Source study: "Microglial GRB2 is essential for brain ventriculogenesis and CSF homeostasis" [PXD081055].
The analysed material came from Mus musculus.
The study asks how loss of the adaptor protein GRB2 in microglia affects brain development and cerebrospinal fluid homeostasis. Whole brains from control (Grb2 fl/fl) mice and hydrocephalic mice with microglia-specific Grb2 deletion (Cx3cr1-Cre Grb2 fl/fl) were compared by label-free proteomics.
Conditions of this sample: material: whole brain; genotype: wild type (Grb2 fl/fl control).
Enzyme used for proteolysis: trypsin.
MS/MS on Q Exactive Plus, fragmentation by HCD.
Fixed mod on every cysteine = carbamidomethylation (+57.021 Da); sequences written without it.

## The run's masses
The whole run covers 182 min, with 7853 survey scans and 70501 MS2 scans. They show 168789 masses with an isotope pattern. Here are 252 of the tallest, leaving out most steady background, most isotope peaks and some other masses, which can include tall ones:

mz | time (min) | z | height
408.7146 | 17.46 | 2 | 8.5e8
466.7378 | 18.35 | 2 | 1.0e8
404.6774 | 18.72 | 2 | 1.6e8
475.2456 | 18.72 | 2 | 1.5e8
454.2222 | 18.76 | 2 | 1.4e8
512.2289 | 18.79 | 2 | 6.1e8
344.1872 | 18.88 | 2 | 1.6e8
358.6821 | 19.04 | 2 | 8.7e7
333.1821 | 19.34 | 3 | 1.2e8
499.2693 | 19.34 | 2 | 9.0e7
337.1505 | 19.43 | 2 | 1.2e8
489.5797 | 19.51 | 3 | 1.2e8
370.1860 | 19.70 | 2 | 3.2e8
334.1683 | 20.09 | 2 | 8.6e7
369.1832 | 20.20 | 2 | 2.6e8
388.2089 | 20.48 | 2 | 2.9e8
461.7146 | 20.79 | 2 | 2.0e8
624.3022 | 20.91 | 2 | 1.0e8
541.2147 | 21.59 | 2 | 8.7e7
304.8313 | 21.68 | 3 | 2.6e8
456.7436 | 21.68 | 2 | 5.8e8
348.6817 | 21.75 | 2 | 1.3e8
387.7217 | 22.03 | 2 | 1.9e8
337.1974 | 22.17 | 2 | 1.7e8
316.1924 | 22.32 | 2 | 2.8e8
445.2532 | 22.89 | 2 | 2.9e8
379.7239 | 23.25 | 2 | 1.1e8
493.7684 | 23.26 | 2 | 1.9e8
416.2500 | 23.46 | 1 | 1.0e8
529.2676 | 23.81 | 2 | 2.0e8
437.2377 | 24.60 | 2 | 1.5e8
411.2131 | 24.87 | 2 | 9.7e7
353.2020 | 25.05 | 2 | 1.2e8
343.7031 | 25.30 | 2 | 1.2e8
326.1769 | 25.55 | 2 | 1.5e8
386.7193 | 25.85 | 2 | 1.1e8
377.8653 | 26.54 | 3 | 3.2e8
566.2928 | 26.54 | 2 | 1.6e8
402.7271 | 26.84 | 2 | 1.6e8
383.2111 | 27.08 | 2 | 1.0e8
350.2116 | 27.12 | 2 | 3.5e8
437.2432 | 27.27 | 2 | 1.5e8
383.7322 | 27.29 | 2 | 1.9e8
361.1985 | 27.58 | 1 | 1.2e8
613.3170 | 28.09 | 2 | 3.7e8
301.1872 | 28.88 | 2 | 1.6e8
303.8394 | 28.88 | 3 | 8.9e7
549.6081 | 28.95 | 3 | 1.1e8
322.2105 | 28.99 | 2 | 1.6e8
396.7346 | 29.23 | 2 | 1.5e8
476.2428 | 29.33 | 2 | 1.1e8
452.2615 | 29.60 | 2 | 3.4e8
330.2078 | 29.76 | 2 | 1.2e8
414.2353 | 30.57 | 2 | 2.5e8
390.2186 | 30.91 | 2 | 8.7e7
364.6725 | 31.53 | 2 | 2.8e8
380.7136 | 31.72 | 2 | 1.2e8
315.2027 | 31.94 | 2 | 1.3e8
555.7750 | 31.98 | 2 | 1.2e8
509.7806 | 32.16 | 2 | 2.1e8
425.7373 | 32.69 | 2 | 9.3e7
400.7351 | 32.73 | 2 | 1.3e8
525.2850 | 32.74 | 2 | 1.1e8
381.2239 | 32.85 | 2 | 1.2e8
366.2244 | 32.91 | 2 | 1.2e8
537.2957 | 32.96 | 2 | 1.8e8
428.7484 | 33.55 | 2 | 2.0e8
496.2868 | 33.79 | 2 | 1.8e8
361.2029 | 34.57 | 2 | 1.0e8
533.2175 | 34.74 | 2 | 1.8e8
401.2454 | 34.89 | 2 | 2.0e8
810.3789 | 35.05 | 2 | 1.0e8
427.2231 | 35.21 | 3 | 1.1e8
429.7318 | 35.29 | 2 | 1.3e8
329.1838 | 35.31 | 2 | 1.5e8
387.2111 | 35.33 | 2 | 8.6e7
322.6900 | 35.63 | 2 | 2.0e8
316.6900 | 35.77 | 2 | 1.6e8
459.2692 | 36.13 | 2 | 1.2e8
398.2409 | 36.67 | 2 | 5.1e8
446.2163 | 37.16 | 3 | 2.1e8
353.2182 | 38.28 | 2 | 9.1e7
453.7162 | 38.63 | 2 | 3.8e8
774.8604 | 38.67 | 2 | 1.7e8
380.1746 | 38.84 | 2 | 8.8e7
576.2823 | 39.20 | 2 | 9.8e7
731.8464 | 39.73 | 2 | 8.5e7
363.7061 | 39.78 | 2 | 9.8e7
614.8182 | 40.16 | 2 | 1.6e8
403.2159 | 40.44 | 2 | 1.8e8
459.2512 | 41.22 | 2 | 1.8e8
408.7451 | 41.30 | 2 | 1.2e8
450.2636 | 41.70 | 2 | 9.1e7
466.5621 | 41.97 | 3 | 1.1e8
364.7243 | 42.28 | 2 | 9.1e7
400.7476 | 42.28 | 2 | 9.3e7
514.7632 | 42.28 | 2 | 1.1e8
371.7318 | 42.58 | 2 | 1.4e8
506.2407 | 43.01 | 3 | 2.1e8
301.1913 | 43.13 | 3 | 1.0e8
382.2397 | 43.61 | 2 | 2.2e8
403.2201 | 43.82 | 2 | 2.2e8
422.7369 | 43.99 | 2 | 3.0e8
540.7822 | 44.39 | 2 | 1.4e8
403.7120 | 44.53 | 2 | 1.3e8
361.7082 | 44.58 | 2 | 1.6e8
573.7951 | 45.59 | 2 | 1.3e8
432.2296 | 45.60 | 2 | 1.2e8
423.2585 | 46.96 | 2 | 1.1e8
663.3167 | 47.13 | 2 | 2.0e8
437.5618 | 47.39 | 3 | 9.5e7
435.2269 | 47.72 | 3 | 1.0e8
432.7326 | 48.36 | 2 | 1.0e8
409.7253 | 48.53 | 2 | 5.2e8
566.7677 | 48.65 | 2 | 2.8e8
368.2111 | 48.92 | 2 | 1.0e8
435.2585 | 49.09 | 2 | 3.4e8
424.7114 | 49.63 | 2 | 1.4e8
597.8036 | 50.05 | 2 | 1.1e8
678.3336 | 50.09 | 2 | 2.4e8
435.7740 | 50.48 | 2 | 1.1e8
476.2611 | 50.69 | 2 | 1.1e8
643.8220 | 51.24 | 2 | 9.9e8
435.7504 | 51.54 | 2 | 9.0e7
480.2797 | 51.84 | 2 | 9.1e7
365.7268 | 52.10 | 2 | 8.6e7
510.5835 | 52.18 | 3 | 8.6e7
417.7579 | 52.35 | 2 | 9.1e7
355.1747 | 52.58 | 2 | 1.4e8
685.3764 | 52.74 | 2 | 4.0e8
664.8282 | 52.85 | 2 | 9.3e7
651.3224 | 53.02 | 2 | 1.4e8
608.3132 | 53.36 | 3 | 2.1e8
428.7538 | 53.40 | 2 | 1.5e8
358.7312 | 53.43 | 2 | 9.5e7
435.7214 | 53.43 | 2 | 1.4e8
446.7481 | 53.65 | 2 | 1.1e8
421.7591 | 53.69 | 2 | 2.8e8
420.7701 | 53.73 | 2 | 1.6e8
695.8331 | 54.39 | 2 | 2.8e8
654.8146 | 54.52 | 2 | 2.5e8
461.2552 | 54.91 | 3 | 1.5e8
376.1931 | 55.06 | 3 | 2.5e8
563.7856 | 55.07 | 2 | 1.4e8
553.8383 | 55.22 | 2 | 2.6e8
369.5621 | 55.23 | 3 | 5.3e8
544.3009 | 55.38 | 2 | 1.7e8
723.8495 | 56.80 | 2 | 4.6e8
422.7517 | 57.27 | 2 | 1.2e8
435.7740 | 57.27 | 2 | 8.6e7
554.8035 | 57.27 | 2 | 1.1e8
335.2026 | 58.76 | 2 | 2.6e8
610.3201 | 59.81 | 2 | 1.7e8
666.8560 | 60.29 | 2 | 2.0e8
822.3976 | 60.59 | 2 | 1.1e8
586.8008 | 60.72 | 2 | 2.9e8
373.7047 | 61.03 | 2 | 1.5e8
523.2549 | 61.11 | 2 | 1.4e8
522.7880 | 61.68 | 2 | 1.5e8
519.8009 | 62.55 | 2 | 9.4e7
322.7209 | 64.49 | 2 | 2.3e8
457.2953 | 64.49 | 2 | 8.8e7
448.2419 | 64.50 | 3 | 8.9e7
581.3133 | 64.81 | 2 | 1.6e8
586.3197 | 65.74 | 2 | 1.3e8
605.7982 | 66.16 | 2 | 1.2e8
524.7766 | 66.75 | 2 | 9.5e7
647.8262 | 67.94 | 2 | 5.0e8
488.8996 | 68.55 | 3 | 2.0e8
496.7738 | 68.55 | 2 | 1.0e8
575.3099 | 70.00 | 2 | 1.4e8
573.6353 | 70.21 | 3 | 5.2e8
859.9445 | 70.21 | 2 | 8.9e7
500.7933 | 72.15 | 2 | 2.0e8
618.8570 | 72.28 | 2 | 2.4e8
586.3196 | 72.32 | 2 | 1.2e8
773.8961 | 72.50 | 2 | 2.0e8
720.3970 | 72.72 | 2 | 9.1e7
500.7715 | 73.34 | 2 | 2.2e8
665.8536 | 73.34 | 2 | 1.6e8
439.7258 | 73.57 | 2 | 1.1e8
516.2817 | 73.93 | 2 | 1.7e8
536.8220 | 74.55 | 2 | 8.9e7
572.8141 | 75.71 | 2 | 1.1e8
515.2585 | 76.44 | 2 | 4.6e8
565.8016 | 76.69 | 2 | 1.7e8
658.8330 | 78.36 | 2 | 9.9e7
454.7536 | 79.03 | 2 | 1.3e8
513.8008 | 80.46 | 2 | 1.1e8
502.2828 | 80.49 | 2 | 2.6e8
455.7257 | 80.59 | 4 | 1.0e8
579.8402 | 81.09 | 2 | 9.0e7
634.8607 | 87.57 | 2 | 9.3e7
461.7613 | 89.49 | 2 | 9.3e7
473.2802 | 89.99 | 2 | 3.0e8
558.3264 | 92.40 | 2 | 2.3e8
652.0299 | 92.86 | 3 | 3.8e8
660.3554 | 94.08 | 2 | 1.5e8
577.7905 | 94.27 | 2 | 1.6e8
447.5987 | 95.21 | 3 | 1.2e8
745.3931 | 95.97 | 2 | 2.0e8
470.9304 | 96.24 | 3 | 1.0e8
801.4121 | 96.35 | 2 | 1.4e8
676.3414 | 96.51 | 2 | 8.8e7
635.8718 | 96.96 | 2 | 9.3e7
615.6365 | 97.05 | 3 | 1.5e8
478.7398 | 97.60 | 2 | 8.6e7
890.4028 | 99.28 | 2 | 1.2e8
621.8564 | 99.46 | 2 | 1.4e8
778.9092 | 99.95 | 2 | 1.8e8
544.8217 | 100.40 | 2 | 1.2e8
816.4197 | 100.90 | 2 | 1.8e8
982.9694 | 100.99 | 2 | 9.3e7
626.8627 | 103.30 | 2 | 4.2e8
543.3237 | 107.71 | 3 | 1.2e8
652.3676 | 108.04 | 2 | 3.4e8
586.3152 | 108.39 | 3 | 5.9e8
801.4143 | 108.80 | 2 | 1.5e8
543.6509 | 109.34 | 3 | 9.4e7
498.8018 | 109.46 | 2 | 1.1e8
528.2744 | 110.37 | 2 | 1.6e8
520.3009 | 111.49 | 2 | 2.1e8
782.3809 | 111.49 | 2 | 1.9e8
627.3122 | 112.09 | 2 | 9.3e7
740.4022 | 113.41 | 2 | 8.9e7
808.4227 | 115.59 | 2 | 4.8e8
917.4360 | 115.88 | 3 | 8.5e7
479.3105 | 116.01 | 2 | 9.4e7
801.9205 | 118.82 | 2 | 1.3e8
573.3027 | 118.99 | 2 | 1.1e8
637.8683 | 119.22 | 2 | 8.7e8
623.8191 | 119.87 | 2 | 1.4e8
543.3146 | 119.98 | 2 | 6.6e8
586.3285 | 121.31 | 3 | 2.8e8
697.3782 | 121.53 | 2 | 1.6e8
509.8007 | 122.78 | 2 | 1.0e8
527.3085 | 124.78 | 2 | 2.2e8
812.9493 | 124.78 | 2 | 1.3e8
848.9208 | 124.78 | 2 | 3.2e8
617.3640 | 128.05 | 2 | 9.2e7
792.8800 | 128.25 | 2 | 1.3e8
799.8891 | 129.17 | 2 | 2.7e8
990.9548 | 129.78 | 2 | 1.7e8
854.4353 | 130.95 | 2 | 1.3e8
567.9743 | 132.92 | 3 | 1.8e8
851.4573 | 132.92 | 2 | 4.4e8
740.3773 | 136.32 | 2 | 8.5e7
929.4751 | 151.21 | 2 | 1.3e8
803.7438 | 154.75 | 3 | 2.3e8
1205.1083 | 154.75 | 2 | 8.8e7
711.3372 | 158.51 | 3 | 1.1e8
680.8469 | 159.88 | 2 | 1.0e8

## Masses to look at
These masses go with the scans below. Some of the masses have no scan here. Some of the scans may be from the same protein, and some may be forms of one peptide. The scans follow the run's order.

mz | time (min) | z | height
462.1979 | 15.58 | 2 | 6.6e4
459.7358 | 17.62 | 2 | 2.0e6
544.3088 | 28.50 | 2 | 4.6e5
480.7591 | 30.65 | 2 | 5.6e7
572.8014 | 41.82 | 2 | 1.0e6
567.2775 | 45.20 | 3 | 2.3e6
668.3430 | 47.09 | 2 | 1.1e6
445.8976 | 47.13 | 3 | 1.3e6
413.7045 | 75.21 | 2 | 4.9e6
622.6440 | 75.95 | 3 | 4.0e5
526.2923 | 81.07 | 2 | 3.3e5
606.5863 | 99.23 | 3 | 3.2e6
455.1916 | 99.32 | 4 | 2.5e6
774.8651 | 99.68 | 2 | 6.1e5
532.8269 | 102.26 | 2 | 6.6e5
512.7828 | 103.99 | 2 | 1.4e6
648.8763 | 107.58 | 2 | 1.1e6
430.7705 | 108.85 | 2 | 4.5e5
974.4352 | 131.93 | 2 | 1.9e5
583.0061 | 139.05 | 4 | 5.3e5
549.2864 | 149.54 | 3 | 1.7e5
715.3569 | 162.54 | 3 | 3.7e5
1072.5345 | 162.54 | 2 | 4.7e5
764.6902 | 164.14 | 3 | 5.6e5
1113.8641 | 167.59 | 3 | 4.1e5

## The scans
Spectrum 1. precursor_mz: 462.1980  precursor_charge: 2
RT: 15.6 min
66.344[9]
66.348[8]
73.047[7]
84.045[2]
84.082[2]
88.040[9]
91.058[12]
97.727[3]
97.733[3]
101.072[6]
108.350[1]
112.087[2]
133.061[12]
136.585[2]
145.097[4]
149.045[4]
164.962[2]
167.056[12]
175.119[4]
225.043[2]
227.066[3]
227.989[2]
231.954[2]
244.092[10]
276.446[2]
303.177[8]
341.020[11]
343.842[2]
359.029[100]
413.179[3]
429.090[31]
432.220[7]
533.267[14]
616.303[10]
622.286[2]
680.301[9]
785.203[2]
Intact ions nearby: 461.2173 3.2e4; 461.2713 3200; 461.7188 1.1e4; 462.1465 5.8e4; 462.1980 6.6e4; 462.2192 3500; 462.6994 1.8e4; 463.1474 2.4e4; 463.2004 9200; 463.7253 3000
Explained peaks: 175.119 (y1 +R), 303.177 (y2 +Q), 432.220 (y3 +E), 533.267 (y4 +T), 680.301 (y5 +M[Oxidation]), 244.092 (b2 +DQ), 616.303 (y5-CH4SO), 227.066 (b2-NH3), 88.040 (a1), 84.045 (imm E-H2O), 101.072 (imm Q), 112.087 (imm R-NH3)
Candidate sequences:
#1 DQM[Oxidation]TEQR	near certain, 99%

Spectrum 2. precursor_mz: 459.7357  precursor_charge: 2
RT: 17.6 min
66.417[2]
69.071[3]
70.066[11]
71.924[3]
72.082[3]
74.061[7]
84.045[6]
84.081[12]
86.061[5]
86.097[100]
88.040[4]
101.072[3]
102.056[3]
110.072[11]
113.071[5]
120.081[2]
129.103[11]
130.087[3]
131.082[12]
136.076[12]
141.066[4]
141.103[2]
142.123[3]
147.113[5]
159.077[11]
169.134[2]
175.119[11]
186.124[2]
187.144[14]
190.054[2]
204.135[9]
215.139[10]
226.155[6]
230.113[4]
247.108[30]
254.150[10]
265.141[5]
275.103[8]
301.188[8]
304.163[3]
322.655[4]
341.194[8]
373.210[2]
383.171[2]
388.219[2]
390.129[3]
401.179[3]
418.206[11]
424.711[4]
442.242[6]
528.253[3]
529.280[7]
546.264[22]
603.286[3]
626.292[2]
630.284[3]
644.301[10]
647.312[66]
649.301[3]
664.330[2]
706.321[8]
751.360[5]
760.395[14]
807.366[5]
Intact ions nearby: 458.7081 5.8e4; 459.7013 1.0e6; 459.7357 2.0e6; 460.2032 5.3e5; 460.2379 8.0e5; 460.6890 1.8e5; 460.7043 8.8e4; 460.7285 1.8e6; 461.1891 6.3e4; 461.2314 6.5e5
Explained peaks: 175.119 (y1 +R), 304.163 (y2 +E), 418.206 (y3 +N), 546.264 (y4 +Q), 647.312 (y5 +T), 760.395 (y6 +I), 159.077 (b2 +GT), 373.210 (b4 +IT), 401.179 (y3-NH3), 528.253 (y4-H2O), 630.284 (y5-NH3), 141.066 (b2-H2O), 254.150 (b3-H2O), 131.082 (a2), 187.144 (TI-CO internal), 215.139 (TI internal), 230.113 (TQ internal), 74.061 (imm T), 84.045 (imm E-H2O), 86.097 (imm L/I), 101.072 (imm Q), 102.056 (imm E)
Candidate sequences:
#1 GTITQNER	near certain, 99%

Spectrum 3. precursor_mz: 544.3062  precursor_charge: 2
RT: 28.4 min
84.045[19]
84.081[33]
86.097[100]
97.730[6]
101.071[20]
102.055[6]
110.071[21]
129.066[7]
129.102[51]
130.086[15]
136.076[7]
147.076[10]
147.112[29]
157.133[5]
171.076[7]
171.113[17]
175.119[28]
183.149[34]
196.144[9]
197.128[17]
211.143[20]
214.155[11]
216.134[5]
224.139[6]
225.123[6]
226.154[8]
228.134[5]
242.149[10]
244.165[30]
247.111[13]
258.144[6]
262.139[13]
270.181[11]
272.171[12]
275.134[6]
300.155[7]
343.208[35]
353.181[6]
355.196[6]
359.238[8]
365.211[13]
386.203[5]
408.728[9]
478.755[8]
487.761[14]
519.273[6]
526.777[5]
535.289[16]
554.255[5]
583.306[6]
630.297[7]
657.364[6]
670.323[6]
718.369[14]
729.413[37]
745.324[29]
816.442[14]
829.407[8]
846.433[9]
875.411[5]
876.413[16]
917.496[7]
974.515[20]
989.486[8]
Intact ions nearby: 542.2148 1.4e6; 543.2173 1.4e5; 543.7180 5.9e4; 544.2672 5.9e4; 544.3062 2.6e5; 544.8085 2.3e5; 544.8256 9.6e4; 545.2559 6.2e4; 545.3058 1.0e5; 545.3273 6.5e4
Explained peaks: 147.112 (y1 +K), 262.139 (y2 +D), 519.273 (y4 +KE), 729.413 (y6 +PL), 365.211 (y6 2+), 816.442 (y7 +S), 408.728 (y7 2+), 917.496 (y8 +T), 974.515 (y9 +G), 487.761 (y9 2+), 171.113 (b2 +IG), 129.102 (y1-H2O), 130.086 (y1-NH3), 478.755 (y9-H2O 2+), 244.165 (a3), 583.306 (PLKED internal), 84.045 (imm E-H2O), 84.081 (imm K-NH3), 86.097 (imm L/I), 102.055 (imm E)
Candidate sequences:
#1 IGTSPLKEDK	very likely, 90%

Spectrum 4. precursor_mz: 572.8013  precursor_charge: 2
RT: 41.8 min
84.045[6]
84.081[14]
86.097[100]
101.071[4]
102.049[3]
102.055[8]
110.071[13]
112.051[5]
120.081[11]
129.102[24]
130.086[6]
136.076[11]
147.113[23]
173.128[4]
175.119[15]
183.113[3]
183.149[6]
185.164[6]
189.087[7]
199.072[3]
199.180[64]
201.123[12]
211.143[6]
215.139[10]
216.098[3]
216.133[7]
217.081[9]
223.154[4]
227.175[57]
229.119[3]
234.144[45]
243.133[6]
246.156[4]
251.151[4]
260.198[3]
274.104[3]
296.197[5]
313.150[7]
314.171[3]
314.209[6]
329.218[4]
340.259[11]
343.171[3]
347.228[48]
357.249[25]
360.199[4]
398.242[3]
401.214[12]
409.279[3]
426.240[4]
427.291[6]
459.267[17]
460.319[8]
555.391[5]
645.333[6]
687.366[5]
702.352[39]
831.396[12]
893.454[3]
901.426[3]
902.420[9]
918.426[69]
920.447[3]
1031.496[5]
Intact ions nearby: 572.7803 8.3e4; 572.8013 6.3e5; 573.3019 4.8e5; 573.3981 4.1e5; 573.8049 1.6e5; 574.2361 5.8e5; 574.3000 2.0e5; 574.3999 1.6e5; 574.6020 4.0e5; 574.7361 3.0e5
Explained peaks: 175.119 (y1 +R), 246.156 (y2 +A), 360.199 (y3 +N), 459.267 (y4 +V), 645.333 (y6 +AD), 702.352 (y7 +G), 831.396 (y8 +E), 918.426 (y9 +S), 227.175 (b2 +LL), 314.209 (b3 +S), 343.171 (y3-NH3), 296.197 (b3-H2O), 199.180 (a2), 173.128 (LS-CO internal), 183.113 (LS-H2O internal), 189.087 (SE-CO internal), 199.072 (SE-H2O internal), 201.123 (LS internal), 217.081 (SE internal), 274.104 (SEG internal), 84.045 (imm E-H2O), 86.097 (imm L/I), 102.055 (imm E)
Candidate sequences:
#1 LLSEGADVNAR	near certain, 99%

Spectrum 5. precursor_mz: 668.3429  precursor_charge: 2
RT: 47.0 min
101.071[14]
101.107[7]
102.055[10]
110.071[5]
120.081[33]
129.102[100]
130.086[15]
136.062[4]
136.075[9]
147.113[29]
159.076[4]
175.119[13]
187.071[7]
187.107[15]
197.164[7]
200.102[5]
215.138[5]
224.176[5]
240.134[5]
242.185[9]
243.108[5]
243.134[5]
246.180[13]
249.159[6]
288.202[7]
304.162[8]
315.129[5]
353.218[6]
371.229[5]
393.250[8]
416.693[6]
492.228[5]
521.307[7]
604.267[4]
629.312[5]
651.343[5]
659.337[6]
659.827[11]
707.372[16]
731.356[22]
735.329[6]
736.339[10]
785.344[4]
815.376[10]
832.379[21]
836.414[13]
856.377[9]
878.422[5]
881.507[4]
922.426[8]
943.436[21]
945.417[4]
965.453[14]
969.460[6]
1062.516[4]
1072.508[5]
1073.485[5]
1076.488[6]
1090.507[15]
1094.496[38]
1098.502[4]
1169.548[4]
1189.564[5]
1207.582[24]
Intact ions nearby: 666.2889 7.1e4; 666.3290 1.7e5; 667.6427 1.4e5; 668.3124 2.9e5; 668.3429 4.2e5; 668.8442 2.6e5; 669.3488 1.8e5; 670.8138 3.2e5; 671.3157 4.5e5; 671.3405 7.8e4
Explained peaks: 147.113 (y1 +K), 246.180 (y2 +V), 393.250 (y3 +F), 521.307 (y4 +Q), 707.372 (y6 +GE), 836.414 (y7 +E), 965.453 (y8 +E), 1094.496 (y9 +E), 1207.582 (y10 +L), 242.185 (b2 +KL), 371.229 (b3 +E), 629.312 (b5 +EE), 815.376 (b7 +GE), 943.436 (b8 +Q), 1090.507 (b9 +F), 1189.564 (b10 +V), 129.102 (y1-H2O), 130.086 (y1-NH3), 1076.488 (y9-H2O), 224.176 (b2-H2O), 353.218 (b3-H2O), 1073.485 (b9-NH3), 101.107 (a1), 659.337 (parent-H2O 2+), 659.827 (parent-NH3 2+), 159.076 (EG-CO internal), 187.071 (EG internal), 215.138 (LE-CO internal), 243.134 (LE internal), 315.129 (GEQ internal), 101.071 (imm Q), 102.055 (imm E), 120.081 (imm F)
Candidate sequences:
#1 KLEEEGEQFVK	near certain, 99%

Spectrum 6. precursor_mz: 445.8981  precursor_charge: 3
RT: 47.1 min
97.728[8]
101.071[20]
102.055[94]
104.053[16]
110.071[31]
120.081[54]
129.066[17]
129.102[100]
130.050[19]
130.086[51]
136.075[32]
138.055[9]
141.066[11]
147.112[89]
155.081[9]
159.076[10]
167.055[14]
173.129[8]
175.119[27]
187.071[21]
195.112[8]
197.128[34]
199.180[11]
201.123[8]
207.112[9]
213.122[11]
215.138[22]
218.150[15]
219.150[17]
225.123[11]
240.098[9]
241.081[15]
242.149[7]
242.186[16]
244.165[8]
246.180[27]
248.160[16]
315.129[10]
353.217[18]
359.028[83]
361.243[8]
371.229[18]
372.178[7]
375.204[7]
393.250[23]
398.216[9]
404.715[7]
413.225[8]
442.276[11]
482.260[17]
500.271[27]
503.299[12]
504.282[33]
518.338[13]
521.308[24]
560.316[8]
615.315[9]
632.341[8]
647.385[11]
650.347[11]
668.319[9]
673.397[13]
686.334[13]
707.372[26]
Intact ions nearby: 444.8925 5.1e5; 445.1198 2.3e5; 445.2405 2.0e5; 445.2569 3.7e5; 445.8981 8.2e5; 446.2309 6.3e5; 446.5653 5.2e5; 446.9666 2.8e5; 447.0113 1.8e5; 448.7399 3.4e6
Same neutral mass as scan 5, in a different charge state and at about the same time. Recurring here: that scan's b2, b3, y1, y2, y3, y4 and y6.
Explained peaks: 147.112 (y1 +K), 246.180 (y2 +V), 393.250 (y3 +F), 197.128 (y3 2+), 521.308 (y4 +Q), 650.347 (y5 +E), 707.372 (y6 +G), 242.186 (b2 +KL), 371.229 (b3 +E), 500.271 (b4 +E), 686.334 (b6 +EG), 129.102 (y1-H2O), 130.086 (y1-NH3), 503.299 (y4-H2O), 504.282 (y4-NH3), 632.341 (y5-H2O), 353.217 (b3-H2O), 482.260 (b4-H2O), 668.319 (b6-H2O), 315.129 (GEQ internal), 372.178 (LEE internal), 375.204 (QFV internal), 101.071 (imm Q), 102.055 (imm E), 120.081 (imm F)
Candidate sequences:
#1 KLEEEGEQFVK	near certain, 99%

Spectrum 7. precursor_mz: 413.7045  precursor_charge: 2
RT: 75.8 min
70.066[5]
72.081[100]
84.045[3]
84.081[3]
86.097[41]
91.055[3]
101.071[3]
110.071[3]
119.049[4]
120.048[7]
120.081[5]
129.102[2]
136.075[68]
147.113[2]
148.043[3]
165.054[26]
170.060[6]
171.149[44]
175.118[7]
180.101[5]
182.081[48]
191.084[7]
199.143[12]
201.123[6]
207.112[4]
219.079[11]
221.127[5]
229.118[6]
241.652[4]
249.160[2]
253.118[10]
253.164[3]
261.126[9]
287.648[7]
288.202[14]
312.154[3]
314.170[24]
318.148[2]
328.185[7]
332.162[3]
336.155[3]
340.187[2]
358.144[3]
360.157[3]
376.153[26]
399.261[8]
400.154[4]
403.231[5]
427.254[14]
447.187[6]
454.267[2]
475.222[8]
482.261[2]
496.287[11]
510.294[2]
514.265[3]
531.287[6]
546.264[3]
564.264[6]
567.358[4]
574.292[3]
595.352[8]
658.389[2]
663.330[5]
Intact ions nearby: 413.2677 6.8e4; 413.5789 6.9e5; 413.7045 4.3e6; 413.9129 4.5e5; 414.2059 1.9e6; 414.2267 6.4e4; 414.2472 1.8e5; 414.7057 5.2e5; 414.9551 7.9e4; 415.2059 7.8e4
Explained peaks: 182.081 (y1 +Y), 253.118 (y2 +A), 400.154 (y3 +M[Oxidation]), 199.143 (b2 +VV), 314.170 (b3 +D), 427.254 (b4 +L), 574.292 (b5 +M[Oxidation]), 336.155 (y3-CH4SO), 564.264 (y5-CH4SO), 663.330 (y6-CH4SO), 510.294 (b5-CH4SO), 171.149 (a2), 399.261 (a4), 191.084 (M[Oxidation]A-CO internal), 201.123 (DL-CO internal), 219.079 (M[Oxidation]A internal), 229.118 (DL internal), 261.126 (LM[Oxidation] internal), 328.185 (VDL internal), 332.162 (LM[Oxidation]A internal), 376.153 (DLM[Oxidation] internal), 447.187 (DLM[Oxidation]A internal), 475.222 (VDLM[Oxidation] internal), 72.081 (imm V), 86.097 (imm L/I), 136.075 (imm Y)
Candidate sequences:
#1 VVDLM[Oxidation]AY	very likely, 95%

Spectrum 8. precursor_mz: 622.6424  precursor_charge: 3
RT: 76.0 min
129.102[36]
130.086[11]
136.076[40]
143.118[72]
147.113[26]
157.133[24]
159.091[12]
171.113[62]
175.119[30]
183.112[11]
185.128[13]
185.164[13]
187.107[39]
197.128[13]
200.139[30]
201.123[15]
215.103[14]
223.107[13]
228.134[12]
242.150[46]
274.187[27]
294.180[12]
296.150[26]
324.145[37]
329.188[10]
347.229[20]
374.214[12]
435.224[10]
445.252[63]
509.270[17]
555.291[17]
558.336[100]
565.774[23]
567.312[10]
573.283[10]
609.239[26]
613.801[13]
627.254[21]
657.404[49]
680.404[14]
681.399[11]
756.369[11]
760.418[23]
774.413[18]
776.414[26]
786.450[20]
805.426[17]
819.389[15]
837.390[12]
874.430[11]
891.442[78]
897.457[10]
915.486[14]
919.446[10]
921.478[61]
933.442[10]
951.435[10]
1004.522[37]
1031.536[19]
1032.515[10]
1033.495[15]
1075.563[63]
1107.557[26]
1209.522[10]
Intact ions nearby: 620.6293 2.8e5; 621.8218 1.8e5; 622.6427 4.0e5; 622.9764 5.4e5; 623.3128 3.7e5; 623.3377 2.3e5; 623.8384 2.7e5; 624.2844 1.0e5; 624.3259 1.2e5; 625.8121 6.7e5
Explained peaks: 175.119 (y1 +R), 374.214 (y3 +QA), 445.252 (y4 +A), 558.336 (y5 +I), 657.404 (y6 +V), 786.450 (y7 +E), 915.486 (y8 +E), 627.254 (b5), 837.390 (b7 +PL), 951.435 (b8 +N), 1209.522 (b10 +EE), 609.239 (b5-H2O), 819.389 (b7-H2O)
Candidate sequences:
#1 ESLHCPLNEEVIAQAR	near certain, 99%

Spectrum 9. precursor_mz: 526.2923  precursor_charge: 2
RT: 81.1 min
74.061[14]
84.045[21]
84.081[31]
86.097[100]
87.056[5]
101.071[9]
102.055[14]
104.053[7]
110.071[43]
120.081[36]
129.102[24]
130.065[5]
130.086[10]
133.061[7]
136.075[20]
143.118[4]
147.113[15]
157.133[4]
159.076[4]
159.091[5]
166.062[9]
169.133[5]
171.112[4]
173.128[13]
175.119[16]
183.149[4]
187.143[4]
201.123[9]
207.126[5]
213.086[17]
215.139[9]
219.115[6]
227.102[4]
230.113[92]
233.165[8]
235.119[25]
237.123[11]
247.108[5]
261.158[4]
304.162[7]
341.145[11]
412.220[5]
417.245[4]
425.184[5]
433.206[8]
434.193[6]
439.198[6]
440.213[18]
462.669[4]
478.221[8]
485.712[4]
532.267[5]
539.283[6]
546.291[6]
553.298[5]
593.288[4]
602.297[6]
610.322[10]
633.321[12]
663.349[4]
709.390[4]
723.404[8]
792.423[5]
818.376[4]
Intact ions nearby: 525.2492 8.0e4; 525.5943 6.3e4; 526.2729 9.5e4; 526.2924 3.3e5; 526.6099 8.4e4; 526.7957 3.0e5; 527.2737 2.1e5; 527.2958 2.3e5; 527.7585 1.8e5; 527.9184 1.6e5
Explained peaks: 133.061 (y1 +N), 230.113 (y2 +P), 553.298 (b5), 723.404 (b7 +VA), 213.086 (y2-NH3), 183.149 (a2), 341.145 (PEN internal), 440.213 (PENV internal), 539.283 (PENVV internal), 610.322 (PENVVA internal), 84.045 (imm E-H2O), 86.097 (imm L/I), 87.056 (imm N), 102.055 (imm E)
Candidate sequences:
#1 LPENVVAVPN	likely, 70%

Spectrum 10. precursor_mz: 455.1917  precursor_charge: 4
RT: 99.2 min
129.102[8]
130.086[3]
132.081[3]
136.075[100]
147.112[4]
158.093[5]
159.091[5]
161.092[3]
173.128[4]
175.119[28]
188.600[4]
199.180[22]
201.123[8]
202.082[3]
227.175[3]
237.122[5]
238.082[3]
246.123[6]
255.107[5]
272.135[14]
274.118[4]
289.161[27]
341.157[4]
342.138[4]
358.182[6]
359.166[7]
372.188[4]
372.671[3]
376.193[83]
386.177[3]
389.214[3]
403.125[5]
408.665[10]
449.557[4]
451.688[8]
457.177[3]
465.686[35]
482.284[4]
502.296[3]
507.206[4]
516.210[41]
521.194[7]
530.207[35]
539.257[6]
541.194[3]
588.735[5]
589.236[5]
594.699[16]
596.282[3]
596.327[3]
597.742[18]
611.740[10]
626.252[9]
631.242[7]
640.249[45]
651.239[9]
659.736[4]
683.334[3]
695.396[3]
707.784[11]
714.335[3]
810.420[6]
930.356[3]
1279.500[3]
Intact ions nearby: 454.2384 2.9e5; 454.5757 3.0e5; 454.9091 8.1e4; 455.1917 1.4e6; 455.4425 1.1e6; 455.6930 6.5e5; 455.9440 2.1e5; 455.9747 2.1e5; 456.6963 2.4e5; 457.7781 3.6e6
Explained peaks: 175.119 (y1 +R), 289.161 (y2 +N), 376.193 (y3 +S), 188.600 (y3 2+), 539.257 (y4 +Y), 596.282 (y5 +G), 659.736 (y10 2+), 227.175 (b2 +LI), 1279.500 (b10), 158.093 (y1-NH3), 272.135 (y2-NH3), 358.182 (y3-H2O), 359.166 (y3-NH3), 199.180 (a2), 173.128 (IS-CO internal), 201.123 (IS internal), 202.082 (SN internal), 246.123 (SW-CO internal), 274.118 (SW internal), 136.075 (imm Y), 159.091 (imm W)
Candidate sequences:
#1 LISWYDNEYGYSNR plus a calcium ion in place of two protons (+37.947 Da), site not determined	very likely, 90%

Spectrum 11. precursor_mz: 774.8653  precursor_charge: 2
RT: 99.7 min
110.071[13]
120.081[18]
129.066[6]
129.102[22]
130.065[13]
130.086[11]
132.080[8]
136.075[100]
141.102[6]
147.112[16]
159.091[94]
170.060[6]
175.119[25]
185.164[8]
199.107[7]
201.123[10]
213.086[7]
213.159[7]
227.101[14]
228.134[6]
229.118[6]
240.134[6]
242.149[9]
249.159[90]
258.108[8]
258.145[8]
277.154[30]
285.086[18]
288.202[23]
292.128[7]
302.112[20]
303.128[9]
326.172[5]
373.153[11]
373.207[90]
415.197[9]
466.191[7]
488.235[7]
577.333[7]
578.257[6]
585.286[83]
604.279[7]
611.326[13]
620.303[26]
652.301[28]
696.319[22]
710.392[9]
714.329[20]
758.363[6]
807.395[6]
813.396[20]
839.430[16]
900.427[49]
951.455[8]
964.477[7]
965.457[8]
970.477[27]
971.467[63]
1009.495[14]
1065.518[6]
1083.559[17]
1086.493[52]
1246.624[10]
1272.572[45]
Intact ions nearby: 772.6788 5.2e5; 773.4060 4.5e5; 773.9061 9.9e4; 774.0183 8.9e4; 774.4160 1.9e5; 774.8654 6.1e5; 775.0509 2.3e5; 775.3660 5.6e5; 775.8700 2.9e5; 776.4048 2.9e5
Explained peaks: 147.112 (y1 +K), 373.207 (y3 +PE), 488.235 (y4 +D), 585.286 (y5 +P), 714.329 (y6 +E), 813.396 (y7 +V), 900.427 (y8 +S), 971.467 (y9 +A), 1086.493 (y10 +D), 1272.572 (y11 +W), 277.154 (b2 +YL), 578.257 (b4 +WD), 129.102 (y1-H2O), 130.086 (y1-NH3), 258.145 (y2-H2O), 696.319 (y6-H2O), 249.159 (a2), 199.107 (EP-CO internal), 201.123 (VE-CO internal), 213.086 (PD internal), 227.101 (EP internal), 229.118 (VE internal), 302.112 (WD internal), 326.172 (VEP internal), 415.197 (LWD internal), 136.075 (imm Y), 159.091 (imm W)
Candidate sequences:
#1 YLWDASVEPDPEK	near certain, 99%

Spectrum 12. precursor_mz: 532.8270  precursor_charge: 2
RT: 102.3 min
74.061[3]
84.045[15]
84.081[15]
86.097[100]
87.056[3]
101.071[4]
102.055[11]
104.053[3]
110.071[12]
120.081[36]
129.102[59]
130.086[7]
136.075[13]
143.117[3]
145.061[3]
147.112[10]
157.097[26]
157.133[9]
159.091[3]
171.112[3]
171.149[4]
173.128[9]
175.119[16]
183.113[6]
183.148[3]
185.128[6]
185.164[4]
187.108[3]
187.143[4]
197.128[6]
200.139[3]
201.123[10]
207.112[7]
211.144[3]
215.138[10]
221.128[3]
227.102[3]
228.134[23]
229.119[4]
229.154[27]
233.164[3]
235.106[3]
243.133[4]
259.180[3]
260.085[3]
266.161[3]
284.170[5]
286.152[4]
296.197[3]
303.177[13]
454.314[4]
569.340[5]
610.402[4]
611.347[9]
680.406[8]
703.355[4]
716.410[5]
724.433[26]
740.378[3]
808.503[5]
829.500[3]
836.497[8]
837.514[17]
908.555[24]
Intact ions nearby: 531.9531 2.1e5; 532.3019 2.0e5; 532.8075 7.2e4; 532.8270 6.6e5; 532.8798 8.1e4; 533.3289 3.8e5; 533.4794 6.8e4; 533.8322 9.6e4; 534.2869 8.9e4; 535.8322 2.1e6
Explained peaks: 229.154 (y2 +PL), 611.347 (y5 +RPE), 724.433 (y6 +L), 837.514 (y7 +L), 908.555 (y8 +A), 157.097 (b2 +GV), 228.134 (b3 +A), 610.402 (b6 +LLR), 836.497 (b8 +PE), 211.144 (y2-H2O), 129.102 (a2), 200.139 (a3), 808.503 (a8), 143.117 (VA-CO internal), 157.133 (AL-CO internal), 171.112 (VA internal), 185.128 (AL internal), 227.102 (PE internal), 454.314 (ALLR internal), 84.045 (imm E-H2O), 86.097 (imm L/I), 102.055 (imm E)
Candidate sequences:
#1 GVALLRPEPL	near certain, 99%

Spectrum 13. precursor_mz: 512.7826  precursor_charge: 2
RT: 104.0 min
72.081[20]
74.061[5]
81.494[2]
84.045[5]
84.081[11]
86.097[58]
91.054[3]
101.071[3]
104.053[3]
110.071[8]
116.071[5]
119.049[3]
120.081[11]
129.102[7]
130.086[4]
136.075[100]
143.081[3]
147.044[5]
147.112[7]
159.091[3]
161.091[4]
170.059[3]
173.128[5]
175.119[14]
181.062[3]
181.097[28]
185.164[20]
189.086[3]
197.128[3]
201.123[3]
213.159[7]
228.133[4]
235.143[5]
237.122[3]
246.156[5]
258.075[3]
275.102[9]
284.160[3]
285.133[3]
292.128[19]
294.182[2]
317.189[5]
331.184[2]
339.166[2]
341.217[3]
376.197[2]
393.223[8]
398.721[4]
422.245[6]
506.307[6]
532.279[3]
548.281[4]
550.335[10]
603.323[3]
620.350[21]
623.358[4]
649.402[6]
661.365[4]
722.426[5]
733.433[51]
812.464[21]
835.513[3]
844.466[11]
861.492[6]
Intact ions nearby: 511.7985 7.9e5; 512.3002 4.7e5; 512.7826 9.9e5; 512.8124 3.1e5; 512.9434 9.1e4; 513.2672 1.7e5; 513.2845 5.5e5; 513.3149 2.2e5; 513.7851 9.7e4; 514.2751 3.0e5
Explained peaks: 175.119 (y1 +R), 246.156 (y2 +A), 393.223 (y3 +F), 506.307 (y4 +L), 620.350 (y5 +N), 733.433 (y6 +L), 861.492 (y7 +Q), 292.128 (b2 +YQ), 376.197 (y3-NH3), 603.323 (y5-NH3), 844.466 (y7-NH3), 275.102 (b2-NH3), 228.133 (LN internal), 341.217 (LNL internal), 84.045 (imm Q-NH3), 86.097 (imm L/I), 101.071 (imm Q), 120.081 (imm F), 136.075 (imm Y)
Candidate sequences:
#1 YQLNLFAR	near certain, 99%

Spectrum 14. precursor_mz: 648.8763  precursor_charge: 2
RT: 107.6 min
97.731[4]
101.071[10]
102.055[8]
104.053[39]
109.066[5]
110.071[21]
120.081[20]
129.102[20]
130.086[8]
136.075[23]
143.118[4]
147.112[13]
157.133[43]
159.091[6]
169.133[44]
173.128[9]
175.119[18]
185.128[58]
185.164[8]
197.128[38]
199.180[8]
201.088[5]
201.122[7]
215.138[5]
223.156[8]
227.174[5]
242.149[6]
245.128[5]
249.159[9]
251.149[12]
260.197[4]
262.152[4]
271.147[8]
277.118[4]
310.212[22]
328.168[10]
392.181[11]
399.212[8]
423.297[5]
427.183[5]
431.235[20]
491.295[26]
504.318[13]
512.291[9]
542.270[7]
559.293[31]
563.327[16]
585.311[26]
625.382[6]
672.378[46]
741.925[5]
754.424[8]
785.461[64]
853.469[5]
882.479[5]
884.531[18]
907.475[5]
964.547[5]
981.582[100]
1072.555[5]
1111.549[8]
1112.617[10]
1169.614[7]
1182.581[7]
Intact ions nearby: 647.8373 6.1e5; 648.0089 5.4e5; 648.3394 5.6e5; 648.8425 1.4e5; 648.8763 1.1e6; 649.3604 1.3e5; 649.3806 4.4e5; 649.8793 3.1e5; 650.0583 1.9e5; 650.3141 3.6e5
Explained peaks: 175.119 (y1 +R), 431.235 (y4 +GQA), 559.293 (y5 +Q), 672.378 (y6 +L), 785.461 (y7 +L), 884.531 (y8 +V), 981.582 (y9 +P), 491.295 (y9 2+), 1112.617 (y10 +M), 185.128 (b2 +AL), 512.291 (b5 +MPV), 542.270 (y5-NH3), 964.547 (y9-NH3), 157.133 (a2), 169.133 (PV-CO internal), 197.128 (PV internal), 199.180 (LL-CO internal), 227.174 (LL internal), 242.149 (LQ internal), 310.212 (PVL internal), 328.168 (MPV internal), 423.297 (PVLL internal), 101.071 (imm Q), 104.053 (imm M)
Candidate sequences:
#1 ALMPVLLQGQAR	near certain, 99%

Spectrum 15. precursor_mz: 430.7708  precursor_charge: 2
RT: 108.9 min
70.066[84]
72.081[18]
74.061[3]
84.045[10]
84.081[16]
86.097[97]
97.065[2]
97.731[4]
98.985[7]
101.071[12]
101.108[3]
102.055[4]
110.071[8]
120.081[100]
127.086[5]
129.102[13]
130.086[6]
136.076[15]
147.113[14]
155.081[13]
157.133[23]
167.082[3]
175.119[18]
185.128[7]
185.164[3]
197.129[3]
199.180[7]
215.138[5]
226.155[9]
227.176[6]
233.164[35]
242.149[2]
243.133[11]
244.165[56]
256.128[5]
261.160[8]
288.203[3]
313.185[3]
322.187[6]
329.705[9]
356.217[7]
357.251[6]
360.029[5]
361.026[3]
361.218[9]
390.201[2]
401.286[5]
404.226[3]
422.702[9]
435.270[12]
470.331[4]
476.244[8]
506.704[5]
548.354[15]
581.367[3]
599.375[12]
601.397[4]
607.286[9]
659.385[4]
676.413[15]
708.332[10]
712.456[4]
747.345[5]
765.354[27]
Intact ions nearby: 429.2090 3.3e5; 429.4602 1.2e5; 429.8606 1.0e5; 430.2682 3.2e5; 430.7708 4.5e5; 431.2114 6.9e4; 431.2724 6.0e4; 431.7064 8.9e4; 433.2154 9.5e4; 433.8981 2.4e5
Explained peaks: 175.119 (y1 +R), 322.187 (y2 +F), 435.270 (y3 +L), 548.354 (y4 +L), 676.413 (y5 +Q), 185.128 (b2 +AL), 313.185 (b3 +Q), 659.385 (y5-NH3), 157.133 (a2), 84.045 (imm Q-NH3), 86.097 (imm L/I), 101.071 (imm Q), 120.081 (imm F)
Candidate sequences:
#1 ALQLLFR	very likely, 85%

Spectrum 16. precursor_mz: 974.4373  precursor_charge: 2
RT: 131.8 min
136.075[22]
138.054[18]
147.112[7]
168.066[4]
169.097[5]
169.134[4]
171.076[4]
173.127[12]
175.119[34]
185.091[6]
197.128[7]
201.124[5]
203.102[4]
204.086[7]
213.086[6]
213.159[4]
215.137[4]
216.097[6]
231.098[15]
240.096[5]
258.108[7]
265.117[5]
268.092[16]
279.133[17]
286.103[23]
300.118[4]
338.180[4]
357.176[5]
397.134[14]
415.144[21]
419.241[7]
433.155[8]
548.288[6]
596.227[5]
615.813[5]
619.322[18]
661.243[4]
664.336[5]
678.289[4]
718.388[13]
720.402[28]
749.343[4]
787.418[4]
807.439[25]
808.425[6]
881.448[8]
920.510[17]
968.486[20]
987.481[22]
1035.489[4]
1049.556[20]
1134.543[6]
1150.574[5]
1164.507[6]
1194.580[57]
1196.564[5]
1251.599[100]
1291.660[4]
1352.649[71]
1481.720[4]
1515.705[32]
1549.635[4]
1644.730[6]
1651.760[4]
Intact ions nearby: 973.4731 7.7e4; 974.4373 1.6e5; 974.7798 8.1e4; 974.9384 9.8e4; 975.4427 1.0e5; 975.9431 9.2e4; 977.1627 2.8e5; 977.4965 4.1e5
Explained peaks: 175.119 (y1 +R), 419.241 (y3 +MI), 548.288 (y4 +E), 619.322 (y5 +A), 718.388 (y6 +V), 881.448 (y7 +Y), 968.486 (y8 +S), 1194.580 (y10 +PE), 1251.599 (y11 +G), 1352.649 (y12 +T), 1515.705 (y13 +Y), 433.155 (b4), 286.103 (b3-H2O), 415.144 (b4-H2O), 203.102 (TE-CO internal), 213.086 (TE-H2O internal), 231.098 (TE internal), 265.117 (YT internal), 136.075 (imm Y)
Candidate sequences:
#1 DSTEYTGPESYVAEMIR	near certain, 99%

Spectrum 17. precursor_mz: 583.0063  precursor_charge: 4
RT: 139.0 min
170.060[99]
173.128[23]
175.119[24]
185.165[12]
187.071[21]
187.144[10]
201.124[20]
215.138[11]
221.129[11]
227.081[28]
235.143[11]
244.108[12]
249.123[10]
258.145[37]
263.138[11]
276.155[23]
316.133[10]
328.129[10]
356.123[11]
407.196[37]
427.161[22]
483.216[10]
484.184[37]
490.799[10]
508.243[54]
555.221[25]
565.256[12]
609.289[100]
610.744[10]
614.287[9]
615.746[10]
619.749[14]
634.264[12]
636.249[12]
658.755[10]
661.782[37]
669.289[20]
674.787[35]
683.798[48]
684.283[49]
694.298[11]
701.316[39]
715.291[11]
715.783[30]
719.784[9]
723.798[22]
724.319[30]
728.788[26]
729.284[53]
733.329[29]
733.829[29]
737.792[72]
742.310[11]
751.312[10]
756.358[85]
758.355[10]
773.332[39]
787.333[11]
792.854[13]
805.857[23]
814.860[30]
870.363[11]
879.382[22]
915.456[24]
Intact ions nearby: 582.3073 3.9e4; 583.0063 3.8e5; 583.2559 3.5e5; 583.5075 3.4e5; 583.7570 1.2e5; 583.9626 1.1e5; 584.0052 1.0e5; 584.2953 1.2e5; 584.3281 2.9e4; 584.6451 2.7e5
Explained peaks: 276.155 (y2 +EK), 407.196 (y3 +M), 508.243 (y4 +T), 609.289 (y5 +T), 756.358 (y6 +F), 634.264 (y11 2+), 683.798 (y12 2+ +V), 733.329 (y13 2+ +V), 814.860 (y14 2+ +Y), 879.382 (y15 2+ +E), 244.108 (b2 +WG), 258.145 (y2-H2O), 674.787 (y12-H2O 2+), 724.319 (y13-H2O 2+), 805.857 (y14-H2O 2+), 733.829 (y13 2+ isotope)
Candidate sequences:
#1 WGEAGAEYVVESTGVFTTMEK plus a calcium ion in place of two protons (+37.947 Da), site not determined	very likely, 90%

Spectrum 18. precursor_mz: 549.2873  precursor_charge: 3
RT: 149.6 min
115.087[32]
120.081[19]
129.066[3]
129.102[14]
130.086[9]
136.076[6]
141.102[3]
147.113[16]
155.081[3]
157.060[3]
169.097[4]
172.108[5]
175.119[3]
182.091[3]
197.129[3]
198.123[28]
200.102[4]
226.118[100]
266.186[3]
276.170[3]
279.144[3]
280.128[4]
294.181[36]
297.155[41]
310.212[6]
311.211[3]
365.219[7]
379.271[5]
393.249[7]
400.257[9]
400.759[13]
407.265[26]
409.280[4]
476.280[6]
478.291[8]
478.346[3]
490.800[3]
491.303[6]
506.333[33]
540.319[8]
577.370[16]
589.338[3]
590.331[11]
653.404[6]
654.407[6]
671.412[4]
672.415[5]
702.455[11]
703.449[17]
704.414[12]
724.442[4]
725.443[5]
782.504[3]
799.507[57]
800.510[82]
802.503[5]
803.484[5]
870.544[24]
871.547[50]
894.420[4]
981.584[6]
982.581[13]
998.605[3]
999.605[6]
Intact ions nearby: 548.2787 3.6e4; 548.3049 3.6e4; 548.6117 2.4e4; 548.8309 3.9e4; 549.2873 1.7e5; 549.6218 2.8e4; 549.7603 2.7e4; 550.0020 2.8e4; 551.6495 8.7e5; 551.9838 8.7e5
Explained peaks: nothing assigned
Candidate sequences: no peptide assigned

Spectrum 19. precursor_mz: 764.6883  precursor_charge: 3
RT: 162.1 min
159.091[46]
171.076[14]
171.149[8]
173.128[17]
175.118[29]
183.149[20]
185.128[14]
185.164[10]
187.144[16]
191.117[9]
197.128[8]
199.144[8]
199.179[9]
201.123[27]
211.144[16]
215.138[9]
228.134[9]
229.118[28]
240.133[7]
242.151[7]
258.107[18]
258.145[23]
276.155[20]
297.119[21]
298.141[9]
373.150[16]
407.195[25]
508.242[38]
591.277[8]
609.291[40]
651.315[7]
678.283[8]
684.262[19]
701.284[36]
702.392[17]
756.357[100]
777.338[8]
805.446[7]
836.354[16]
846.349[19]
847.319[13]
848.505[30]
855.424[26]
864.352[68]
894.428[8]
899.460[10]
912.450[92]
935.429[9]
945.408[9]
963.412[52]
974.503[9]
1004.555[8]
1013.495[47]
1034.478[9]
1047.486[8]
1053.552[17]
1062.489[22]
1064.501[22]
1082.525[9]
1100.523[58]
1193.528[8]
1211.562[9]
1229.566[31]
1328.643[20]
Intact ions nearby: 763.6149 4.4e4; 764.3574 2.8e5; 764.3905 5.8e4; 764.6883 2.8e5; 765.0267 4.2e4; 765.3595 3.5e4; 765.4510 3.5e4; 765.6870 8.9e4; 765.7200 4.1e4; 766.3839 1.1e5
Explained peaks: nothing assigned
Candidate sequences: unknown
A peptide near this m/z would explain some peaks: WGEAGAEYVVESTGVFTTMEK, charge 3, m/z 764.36; its peaks: 276.155 (y2), 373.150 (b3), 407.195 (y3), 508.242 (y4), 609.291 (y5), 756.357 (y6), 855.424 (y7), 864.352 (b8), 912.450 (y8), 1013.495 (y9), 1062.489 (b10), 1100.523 (y10), 1229.566 (y11), 1328.643 (y12)

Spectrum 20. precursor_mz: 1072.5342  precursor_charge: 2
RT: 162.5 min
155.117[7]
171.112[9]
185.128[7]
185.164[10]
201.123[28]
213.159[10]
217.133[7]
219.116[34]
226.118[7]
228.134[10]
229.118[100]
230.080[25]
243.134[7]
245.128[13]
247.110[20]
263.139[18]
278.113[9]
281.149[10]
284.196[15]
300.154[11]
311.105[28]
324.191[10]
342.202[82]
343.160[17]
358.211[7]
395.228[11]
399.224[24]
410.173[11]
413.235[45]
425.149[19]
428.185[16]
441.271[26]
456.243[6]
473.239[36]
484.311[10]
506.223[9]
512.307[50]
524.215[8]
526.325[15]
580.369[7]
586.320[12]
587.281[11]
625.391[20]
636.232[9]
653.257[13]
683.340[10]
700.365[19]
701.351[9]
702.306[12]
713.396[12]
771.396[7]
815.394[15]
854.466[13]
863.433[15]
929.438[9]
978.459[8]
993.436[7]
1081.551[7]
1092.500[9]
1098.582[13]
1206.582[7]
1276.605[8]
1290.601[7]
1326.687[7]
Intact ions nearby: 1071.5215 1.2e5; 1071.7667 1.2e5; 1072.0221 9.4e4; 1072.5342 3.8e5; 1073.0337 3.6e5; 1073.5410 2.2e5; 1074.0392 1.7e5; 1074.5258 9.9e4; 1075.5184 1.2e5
Explained peaks: 281.149 (y2 +VY), 428.185 (y3 +M[Oxidation]), 1290.601 (y10), 229.118 (b2 +VE), 342.202 (b3 +I), 441.271 (b4 +V), 512.307 (b5 +A), 625.391 (b6 +I), 854.466 (b8 +ND), 1098.582 (b10 +PF), 1326.687 (b12 +ID), 263.139 (y2-H2O), 410.173 (y3-H2O), 324.191 (b3-H2O), 1081.551 (b10-NH3), 201.123 (a2), 484.311 (a5), 284.196 (IVA internal), 343.160 (IND internal), 358.211 (PFI internal), 425.149 (NYM[Oxidation] internal), 456.243 (IDLN internal), 473.239 (DPFI internal), 506.223 (DLNY internal), 524.215 (NYM[Oxidation]V internal), 586.320 (PFIDL internal), 700.365 (PFIDLN internal)
Candidate sequences:
#1 VEIVAINDPFIDLNYM[Oxidation]VY	near certain, 99%

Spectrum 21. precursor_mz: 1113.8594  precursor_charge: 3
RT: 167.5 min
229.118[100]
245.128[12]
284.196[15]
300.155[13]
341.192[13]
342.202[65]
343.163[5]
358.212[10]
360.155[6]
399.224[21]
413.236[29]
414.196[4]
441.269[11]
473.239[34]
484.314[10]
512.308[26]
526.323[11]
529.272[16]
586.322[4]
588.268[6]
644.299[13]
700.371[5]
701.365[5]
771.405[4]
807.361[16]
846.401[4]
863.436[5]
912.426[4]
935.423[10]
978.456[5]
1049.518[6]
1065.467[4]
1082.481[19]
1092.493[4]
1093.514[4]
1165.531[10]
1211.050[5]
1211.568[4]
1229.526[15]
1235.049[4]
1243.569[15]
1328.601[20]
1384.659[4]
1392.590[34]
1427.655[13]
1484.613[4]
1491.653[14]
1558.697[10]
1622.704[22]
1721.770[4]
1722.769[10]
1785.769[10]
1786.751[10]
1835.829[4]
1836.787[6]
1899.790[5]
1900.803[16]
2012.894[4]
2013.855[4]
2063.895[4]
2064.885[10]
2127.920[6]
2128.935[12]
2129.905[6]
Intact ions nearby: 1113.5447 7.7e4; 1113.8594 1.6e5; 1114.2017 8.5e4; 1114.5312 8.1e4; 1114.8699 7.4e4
Explained peaks: 341.192 (y3 +HGK), 529.272 (y5 +ST), 644.299 (y6 +D), 807.361 (y7 +Y), 935.423 (y8 +Q), 1082.481 (y9 +F), 1229.526 (y10 +M[Oxidation]), 1392.590 (y11 +Y), 1491.653 (y12 +V), 1622.704 (y13 +M), 1785.769 (y14 +Y), 1899.790 (y15 +N), 2012.894 (y16 +L), 2127.920 (y17 +D), 229.118 (b2 +VE), 342.202 (b3 +I), 441.269 (b4 +V), 512.308 (b5 +A), 1065.467 (y9-NH3), 1165.531 (y10-CH4SO), 1427.655 (y12-CH4SO), 1558.697 (y13-CH4SO), 1721.770 (y14-CH4SO), 484.314 (a5), 245.128 (PF internal), 284.196 (IVA internal), 300.155 (AIN[Deamidated] internal), 343.163 (DLN internal), 358.212 (PFI internal), 360.155 (DPF internal), 399.224 (VAIN[Deamidated] internal), 413.236 (EIVA internal), 473.239 (DPFI internal), 586.322 (PFIDL internal), 700.371 (PFIDLN internal), 2128.935 (y17 isotope)
Candidate sequences:
#1 VEIVAIN[Deamidated]DPFIDLNYMVYM[Oxidation]FQYDSTHGK	toss-up, 40%
#2 VEIVAINDPFIDLN[Deamidated]YMVYM[Oxidation]FQYDSTHGK	long shot, 20%
#3 VEIVAINDPFIDLNYMVYM[Oxidation]FQYDSTHGK via the M+1 peak	long shot, 15%

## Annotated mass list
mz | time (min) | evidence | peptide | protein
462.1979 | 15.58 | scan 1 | DQM[Oxidation]TEQR | Itpr1
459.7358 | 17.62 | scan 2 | GTITQNER | Itpr1
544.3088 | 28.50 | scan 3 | IGTSPLKEDK | Itpr1
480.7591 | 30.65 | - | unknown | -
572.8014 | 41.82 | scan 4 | LLSEGADVNAR | Clpb
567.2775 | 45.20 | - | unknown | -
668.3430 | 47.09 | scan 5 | KLEEEGEQFVK | Scp2
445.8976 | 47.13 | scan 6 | KLEEEGEQFVK | Scp2
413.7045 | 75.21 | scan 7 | VVDLM[Oxidation]AY | Gapdh
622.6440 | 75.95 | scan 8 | ESLHCPLNEEVIAQAR | Ubr1
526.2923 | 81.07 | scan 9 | LPENVVAVPN (uncertain) | Gpd1l, if the peptide is right
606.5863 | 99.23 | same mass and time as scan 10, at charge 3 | LISWYDNEYGYSNR + a calcium ion in place of two protons (+37.947 Da) (site open) | Gapdh
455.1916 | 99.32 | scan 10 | LISWYDNEYGYSNR plus a calcium ion in place of two protons (+37.947 Da), site not determined | Gapdh
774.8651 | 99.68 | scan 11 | YLWDASVEPDPEK | Ndufb7
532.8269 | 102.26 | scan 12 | GVALLRPEPL | Abhd16a
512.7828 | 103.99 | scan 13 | YQLNLFAR | Itpr1 (or a close relative)
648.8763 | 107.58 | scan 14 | ALMPVLLQGQAR | Abhd16a
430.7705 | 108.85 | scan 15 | ALQLLFR | Itpr1 (or a close relative)
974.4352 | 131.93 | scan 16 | DSTEYTGPESYVAEMIR | Itpr1
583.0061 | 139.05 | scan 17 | WGEAGAEYVVESTGVFTTMEK with a calcium ion in place of two protons (+37.947 Da); the site is not settled | Gapdh
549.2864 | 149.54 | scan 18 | unknown | -
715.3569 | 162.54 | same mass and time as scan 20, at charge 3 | VEIVAINDPFIDLNYM[Oxidation]VY | Gapdh
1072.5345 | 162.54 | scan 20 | VEIVAINDPFIDLNYM[Oxidation]VY | Gapdh
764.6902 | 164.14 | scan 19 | unknown | -
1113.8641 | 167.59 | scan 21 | VEIVAIN[Deamidated]DPFIDLNYMVYM[Oxidation]FQYDSTHGK (only a guess) | Gapdh, if the peptide is right

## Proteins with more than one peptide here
- Scans 1, 2, 3, 13, 15 and 16: 6 peptides of Inositol 1,4,5-trisphosphate-gated calcium channel ITPR1 (Itpr1, P11881). These scans cover residues 418-427, 463-470, 735-742, 1079-1085, 2651-2667 and 2720-2726 of its 2749 residues. 2 of the peptides could also come from a close relative.
- Scans 7, 10, 17 and 20: 4 peptides of Glyceraldehyde-3-phosphate dehydrogenase (Gapdh, P16858). These scans cover residues 26-43, 85-105 and 308-328 of its 333 residues. Scan 21 may belong here too.
- Scans 12 and 14: 2 peptides of Phosphatidylserine lipase ABHD16A (Abhd16a, Q9Z1Q2). These scans cover residues 179-188 and 232-243 of its 558 residues.